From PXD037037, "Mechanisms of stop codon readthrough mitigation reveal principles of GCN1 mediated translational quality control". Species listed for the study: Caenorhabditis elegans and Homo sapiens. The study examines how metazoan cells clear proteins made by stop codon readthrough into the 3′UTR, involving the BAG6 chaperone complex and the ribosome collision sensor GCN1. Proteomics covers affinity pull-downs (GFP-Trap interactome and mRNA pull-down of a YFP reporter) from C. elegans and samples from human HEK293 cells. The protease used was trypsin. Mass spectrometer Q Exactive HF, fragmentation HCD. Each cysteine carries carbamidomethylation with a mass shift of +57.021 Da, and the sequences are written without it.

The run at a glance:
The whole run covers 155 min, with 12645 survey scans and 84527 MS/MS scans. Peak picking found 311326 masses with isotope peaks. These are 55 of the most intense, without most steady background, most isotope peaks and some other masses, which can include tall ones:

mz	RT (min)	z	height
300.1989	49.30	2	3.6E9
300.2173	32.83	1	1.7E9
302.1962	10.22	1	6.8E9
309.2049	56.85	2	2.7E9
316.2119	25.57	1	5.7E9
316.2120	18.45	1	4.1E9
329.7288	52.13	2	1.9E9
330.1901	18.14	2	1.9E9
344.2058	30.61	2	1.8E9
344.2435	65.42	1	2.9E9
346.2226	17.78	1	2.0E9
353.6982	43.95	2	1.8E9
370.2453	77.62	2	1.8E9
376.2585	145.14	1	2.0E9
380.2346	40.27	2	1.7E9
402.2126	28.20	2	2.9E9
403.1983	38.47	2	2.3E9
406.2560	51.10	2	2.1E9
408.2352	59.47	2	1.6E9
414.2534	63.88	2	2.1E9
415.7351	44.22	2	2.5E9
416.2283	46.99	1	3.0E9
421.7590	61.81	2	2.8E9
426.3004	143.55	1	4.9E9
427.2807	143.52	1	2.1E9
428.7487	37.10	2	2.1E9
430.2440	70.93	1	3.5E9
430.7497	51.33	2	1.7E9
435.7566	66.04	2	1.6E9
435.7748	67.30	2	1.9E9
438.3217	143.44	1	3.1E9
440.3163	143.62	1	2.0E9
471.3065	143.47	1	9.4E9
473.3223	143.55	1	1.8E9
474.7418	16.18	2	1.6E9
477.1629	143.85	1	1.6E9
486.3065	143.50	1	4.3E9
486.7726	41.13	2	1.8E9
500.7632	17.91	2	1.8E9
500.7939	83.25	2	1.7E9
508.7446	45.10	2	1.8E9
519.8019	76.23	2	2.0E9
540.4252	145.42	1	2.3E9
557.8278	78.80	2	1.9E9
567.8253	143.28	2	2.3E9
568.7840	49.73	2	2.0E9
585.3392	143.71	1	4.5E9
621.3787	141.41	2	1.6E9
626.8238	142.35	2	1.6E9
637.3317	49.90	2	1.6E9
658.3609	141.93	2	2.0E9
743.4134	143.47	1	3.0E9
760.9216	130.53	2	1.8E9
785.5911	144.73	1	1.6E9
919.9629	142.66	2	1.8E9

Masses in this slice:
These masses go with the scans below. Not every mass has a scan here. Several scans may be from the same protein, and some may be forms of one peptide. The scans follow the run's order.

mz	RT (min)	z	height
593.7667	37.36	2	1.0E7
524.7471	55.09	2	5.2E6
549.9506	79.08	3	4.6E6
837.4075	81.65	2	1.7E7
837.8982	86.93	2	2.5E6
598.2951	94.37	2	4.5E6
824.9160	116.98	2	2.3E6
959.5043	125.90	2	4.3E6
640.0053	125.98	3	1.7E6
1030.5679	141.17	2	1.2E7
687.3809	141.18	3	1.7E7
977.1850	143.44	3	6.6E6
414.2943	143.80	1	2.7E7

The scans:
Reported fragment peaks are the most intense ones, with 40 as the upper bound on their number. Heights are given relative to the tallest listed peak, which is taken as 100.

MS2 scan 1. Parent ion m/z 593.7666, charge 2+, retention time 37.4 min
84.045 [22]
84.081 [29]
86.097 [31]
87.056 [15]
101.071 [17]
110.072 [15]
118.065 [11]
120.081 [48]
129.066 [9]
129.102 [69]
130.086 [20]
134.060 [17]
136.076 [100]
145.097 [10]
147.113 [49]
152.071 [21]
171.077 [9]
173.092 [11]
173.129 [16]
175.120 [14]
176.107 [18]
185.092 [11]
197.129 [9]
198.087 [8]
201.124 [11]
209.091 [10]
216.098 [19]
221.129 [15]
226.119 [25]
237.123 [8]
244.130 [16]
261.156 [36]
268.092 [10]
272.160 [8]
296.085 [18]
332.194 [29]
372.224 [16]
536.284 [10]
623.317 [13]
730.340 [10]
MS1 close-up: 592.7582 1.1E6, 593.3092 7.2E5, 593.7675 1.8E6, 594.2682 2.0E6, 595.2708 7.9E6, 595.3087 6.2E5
Candidate: none found

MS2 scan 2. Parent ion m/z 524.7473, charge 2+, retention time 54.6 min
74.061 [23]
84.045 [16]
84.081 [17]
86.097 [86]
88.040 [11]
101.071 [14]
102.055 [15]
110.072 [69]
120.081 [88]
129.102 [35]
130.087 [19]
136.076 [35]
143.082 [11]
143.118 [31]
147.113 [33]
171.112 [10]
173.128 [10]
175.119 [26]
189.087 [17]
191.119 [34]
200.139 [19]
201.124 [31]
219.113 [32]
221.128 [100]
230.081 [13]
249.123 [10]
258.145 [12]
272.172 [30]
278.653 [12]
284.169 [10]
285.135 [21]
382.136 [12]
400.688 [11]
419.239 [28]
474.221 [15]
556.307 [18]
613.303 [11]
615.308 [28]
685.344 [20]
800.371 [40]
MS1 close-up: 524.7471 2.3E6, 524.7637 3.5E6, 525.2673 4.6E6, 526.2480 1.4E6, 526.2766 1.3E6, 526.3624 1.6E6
Candidate: TFDEHFPR
Confidence in the match: 99%
Ions assigned: 221.128 a2 | 120.081 F immonium | 110.072 H immonium | 800.371 y6 | 272.172 y2 | 419.239 y3 | 175.119 y1 | 74.061 a1 | 285.135 int. HF | 685.344 y5 | 556.307 y4 | 84.045 E-H2O immonium | 102.055 E immonium | 474.221 y7 2+ | 278.653 y4 2+ | 382.136 int. DEH | 400.688 y6 2+ | 88.040 D immonium | 249.123 b2

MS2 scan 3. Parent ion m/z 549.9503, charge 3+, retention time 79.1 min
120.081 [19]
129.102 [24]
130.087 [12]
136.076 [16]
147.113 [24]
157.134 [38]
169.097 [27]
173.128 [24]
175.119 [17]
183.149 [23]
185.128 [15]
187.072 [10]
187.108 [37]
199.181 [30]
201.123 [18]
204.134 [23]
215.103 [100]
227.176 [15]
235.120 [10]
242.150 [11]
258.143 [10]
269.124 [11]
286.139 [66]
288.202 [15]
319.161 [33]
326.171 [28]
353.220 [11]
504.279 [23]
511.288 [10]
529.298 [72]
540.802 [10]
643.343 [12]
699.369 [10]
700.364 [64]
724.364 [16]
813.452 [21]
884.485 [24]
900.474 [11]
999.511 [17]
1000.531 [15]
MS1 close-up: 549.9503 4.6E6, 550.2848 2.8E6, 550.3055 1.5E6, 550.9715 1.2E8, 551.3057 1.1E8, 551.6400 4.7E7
Candidate: LSPPHSEPDAISEIR
Confidence in the match: 90%
Ions assigned: 173.128 a2 | 504.279 y4 | 201.123 b2 | 175.119 y1 | 724.364 y13 2+ | 288.202 y2 | 900.474 y8

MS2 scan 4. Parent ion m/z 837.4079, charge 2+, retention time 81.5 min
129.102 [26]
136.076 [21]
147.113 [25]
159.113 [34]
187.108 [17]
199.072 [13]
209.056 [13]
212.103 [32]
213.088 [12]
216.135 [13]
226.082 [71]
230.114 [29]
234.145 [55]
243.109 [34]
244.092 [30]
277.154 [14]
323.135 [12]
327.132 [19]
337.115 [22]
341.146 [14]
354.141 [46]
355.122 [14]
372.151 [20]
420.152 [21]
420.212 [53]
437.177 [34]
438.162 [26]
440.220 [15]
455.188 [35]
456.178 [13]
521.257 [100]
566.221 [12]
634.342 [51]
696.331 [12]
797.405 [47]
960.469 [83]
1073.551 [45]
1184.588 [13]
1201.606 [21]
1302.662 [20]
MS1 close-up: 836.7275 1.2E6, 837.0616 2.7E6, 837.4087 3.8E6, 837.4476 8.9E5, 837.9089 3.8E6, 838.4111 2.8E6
Candidate: ENQTQIYYITGESK
Confidence in the match: 99%
Ions assigned: 521.257 y5 | 960.469 y8 | 226.082 b2-H2O | 234.145 y2 | 420.212 y4 | 634.342 y6 | 797.405 y7 | 354.141 b3-H2O | 1073.551 y9 | 455.188 b4-H2O | 243.109 int. NQ | 212.103 int. QT-H2O | 244.092 b2 | 230.114 int. QT | 129.102 y1-H2O | 147.113 y1 | 1201.606 y10 | 136.076 Y immonium | 1302.662 y11 | 372.151 b3 | 327.132 int. YY | 440.220 int. IYY | 355.122 b3-NH3 | 277.154 int. IY | 1184.588 y10-NH3 | 216.135 y2-H2O | 696.331 b6-H2O

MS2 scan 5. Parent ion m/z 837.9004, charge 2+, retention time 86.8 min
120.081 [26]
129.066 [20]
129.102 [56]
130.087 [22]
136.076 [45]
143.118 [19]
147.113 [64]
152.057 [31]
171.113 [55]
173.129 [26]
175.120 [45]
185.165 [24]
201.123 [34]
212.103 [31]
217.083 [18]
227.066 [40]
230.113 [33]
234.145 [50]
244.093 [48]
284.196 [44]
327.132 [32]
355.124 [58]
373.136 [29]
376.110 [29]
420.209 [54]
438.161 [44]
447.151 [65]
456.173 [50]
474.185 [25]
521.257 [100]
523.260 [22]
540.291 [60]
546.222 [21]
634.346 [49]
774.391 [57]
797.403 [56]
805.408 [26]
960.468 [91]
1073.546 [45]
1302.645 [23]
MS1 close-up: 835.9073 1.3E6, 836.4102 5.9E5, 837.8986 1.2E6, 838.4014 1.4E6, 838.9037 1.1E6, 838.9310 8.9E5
Compared with scan 4, this peptide measures about 0.98 Da heavier. The peaks in common include scan 4's y1, y2, y4, y5, y6, y7, y8 and y9. Moved by the same mass: that scan's b3 to 373.136.
Candidate: ENQ[+0.9840]TQIYYITGESK
Confidence in the match: 55%
Lower-ranked matches: EN[+0.9840]QTQIYYITGESK (prob. 45%)
Positional isomers that this scan does not fully resolve.
Ions assigned (first sequence): 521.257 y5 | 960.468 y8 | 147.113 y1 | 355.124 b3-H2O | 129.102 y1-H2O | 797.403 y7 | 420.209 y4 | 234.145 y2 | 456.173 b4-H2O | 634.346 y6 | 244.093 b2 | 136.076 Y immonium | 1073.546 y9 | 227.066 b2-NH3 | 230.113 int. TQ | 327.132 int. YY | 212.103 int. TQ-H2O | 373.136 b3 | 474.185 b4 | 130.087 y1-NH3 | 217.083 int. ES

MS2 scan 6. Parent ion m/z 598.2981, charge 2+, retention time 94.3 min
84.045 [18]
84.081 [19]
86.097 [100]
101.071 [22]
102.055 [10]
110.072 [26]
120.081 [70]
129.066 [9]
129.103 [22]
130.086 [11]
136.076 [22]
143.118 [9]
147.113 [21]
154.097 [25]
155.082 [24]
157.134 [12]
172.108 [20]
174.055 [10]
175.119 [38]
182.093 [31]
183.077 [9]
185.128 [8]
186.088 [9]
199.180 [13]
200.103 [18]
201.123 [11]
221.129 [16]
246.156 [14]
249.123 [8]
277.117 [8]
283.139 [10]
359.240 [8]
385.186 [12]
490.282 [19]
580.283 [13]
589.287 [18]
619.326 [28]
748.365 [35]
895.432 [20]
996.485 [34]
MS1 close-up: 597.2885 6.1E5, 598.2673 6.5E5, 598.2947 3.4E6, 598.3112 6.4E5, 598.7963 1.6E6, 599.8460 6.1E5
Candidate: unknown

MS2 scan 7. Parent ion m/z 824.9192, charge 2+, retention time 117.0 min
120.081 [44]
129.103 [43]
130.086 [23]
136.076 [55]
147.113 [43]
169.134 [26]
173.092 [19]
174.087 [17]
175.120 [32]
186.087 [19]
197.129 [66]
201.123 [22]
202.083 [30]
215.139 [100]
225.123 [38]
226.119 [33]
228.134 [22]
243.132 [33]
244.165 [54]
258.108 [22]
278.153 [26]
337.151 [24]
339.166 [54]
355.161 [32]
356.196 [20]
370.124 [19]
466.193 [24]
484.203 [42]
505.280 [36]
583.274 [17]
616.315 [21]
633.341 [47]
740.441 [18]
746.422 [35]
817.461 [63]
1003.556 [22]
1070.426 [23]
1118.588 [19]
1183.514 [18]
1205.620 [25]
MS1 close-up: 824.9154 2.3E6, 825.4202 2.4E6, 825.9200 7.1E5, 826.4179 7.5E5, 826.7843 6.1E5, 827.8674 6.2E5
Candidate: ELNSSDSVAIQNLMK
Confidence in the match: 99%
Ions assigned: 215.139 a2 | 817.461 y7 | 339.166 b3-H2O | 633.341 y5 | 147.113 y1 | 129.103 y1-H2O | 225.123 b2-H2O | 505.280 y4 | 746.422 y6 | 243.132 b2 | 202.083 int. NS | 278.153 y2 | 1205.620 y11 | 130.086 y1-NH3 | 1003.556 y9 | 228.134 int. LN | 616.315 y5-NH3 | 356.196 int. IQN | 1118.588 y10 | 174.087 int. NS-CO

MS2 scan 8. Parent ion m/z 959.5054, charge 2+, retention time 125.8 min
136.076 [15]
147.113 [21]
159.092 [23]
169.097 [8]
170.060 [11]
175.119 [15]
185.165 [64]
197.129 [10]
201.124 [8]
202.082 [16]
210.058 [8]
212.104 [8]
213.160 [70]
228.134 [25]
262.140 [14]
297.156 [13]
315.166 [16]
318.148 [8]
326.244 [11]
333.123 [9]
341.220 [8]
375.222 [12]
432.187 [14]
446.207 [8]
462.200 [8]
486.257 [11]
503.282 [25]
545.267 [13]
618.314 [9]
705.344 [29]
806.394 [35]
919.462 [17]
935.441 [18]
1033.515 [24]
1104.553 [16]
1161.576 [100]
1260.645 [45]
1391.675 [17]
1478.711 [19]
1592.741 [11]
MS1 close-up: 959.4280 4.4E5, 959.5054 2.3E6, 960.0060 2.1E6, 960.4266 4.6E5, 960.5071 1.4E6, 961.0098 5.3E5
Candidate: VILNSMVGANITSDQLDK
Confidence in the match: 99%
Ions assigned: 1161.576 y11 | 213.160 b2 | 185.165 a2 | 1260.645 y12 | 806.394 y7 | 705.344 y6 | 228.134 int. LN | 503.282 y4 | 1033.515 y9 | 147.113 y1 | 1478.711 y14 | 1391.675 y13 | 919.462 y8 | 202.082 int. NS | 315.166 int. LNS | 1104.553 y10 | 262.140 y2 | 297.156 int. LNS-H2O | 375.222 y3 | 486.257 y4-NH3 | 1592.741 y15 | 326.244 b3 | 333.123 int. NSM | 618.314 y5 | 341.220 int. ILN | 446.207 int. LNSM | 318.148 int. SMV

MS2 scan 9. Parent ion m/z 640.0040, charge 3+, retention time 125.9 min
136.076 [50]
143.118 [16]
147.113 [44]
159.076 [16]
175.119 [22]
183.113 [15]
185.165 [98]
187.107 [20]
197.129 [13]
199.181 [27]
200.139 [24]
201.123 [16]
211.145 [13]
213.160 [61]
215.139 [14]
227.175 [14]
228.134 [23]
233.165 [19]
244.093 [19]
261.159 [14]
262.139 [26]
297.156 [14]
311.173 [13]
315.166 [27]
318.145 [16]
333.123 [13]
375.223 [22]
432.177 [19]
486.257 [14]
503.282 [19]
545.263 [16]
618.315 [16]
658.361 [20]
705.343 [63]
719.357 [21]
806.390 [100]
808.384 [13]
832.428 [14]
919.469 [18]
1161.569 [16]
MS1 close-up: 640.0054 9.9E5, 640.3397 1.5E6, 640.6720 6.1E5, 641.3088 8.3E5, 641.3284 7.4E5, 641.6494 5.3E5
Same neutral mass as scan 8, at another charge and at about the same time. Shared peaks include that scan's y2, y3, y4, y5, y6, y7, y8 and y11.
Candidate: VILNSMVGANITSDQLDK
Confidence in the match: 99%
Ions assigned: 806.390 y7 | 185.165 a2 | 705.343 y6 | 213.160 b2 | 147.113 y1 | 315.166 int. LNS | 199.181 int. IL-CO | 262.139 y2 | 200.139 int. LN-CO | 228.134 int. LN | 375.223 y3 | 658.361 b6 | 503.282 y4 | 244.093 int. DQ | 919.469 y8 | 618.315 y5 | 1161.569 y11 | 486.257 y4-NH3 | 297.156 int. LNS-H2O | 215.139 int. IT | 227.175 int. IL | 333.123 int. NSM | 197.129 int. IT-H2O

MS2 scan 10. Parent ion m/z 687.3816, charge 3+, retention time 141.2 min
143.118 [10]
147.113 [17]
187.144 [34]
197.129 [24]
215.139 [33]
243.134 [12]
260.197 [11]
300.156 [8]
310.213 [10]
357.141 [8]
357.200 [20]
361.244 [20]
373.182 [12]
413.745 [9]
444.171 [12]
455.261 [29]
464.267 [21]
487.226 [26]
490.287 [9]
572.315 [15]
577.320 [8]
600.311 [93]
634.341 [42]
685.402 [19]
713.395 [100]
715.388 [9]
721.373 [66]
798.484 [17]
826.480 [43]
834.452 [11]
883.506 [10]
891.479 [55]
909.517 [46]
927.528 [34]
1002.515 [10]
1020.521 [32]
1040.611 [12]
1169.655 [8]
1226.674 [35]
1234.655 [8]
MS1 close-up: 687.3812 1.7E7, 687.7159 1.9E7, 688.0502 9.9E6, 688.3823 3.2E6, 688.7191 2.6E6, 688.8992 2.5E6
Candidate: RTDNLIITLEGISGSETIK
Confidence in the match: 99%
Ions assigned: 713.395 b6 | 600.311 b5 | 721.373 y7 | 891.479 y9 | 909.517 b8-H2O | 826.480 b7 | 634.341 y6 | 1226.674 b11 | 927.528 b8 | 187.144 int. IT-CO | 215.139 int. IT | 1020.521 y10 | 455.261 b8-H2O 2+ | 487.226 b4 | 197.129 int. IT-H2O | 464.267 b8 2+ | 361.244 y3 | 357.200 b6 2+ | 685.402 a6 | 147.113 y1 | 798.484 a7 | 572.315 a5 | 373.182 b3 | 1040.611 b9 | 243.134 int. LE | 834.452 y8 | 260.197 y2 | 1002.515 y10-H2O | 490.287 y4 | 413.745 b7 2+ | 300.156 int. LEG | 577.320 y5 | 1169.655 b10 | 1234.655 y12

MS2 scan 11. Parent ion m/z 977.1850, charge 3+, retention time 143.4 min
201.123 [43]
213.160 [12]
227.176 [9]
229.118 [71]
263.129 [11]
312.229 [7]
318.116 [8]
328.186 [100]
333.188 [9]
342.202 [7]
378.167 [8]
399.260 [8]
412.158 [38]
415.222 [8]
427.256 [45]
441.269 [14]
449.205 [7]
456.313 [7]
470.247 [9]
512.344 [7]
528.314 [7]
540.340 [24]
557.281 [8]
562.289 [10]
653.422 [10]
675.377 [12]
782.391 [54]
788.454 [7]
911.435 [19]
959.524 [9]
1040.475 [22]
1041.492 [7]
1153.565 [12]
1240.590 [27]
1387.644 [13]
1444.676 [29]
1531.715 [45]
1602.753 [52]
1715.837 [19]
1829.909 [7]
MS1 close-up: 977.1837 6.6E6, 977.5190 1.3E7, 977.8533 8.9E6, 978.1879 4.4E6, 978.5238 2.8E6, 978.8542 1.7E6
Candidate: DLVVLLFETALLASGFSLEEPQSHASR
Confidence in the match: 99%
Ions assigned: 328.186 b3 | 229.118 b2 | 782.391 y7 | 1602.753 y15 | 1531.715 y14 | 427.256 b4 | 201.123 a2 | 1444.676 y13 | 1240.590 y11 | 540.340 b5 | 1040.475 y9 | 1715.837 y16 | 911.435 y8 | 1153.565 y10 | 213.160 int. LV | 653.422 b6 | 333.188 y3 | 227.176 int. LL | 470.247 y4 | 378.167 int. FET | 399.260 a4 | 557.281 y5 | 415.222 int. ETAL | 312.229 int. LVV | 449.205 int. FETA | 512.344 a5

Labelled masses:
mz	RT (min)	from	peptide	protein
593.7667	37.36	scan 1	unknown	-
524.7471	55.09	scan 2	TFDEHFPR	pgam-5
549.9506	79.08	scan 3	LSPPHSEPDAISEIR	hrde-1
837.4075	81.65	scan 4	ENQTQIYYITGESK	hsp-90
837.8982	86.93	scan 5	ENQ[+0.9840]TQIYYITGESK (site uncertain)	hsp-90
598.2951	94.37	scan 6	unknown	-
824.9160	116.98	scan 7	ELNSSDSVAIQNLMK	hrde-1
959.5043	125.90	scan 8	VILNSMVGANITSDQLDK	chpf-1
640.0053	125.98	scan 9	VILNSMVGANITSDQLDK	chpf-1
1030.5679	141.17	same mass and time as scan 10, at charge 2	RTDNLIITLEGISGSETIK	art-1
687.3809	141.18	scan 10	RTDNLIITLEGISGSETIK	art-1
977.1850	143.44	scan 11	DLVVLLFETALLASGFSLEEPQSHASR	hsp-90
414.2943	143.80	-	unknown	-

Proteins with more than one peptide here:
- Scans 3 and 7: 2 peptides of Argonaute protein hrde-1 (hrde-1, Q09249). These scans cover residues 243-257 and 628-642 of its 1032 residues.
- Scans 4, 5 and 11: 2 peptides of Heat shock protein 90 (hsp-90, Q18688). These scans cover residues 456-469 and 631-657 of its 702 residues.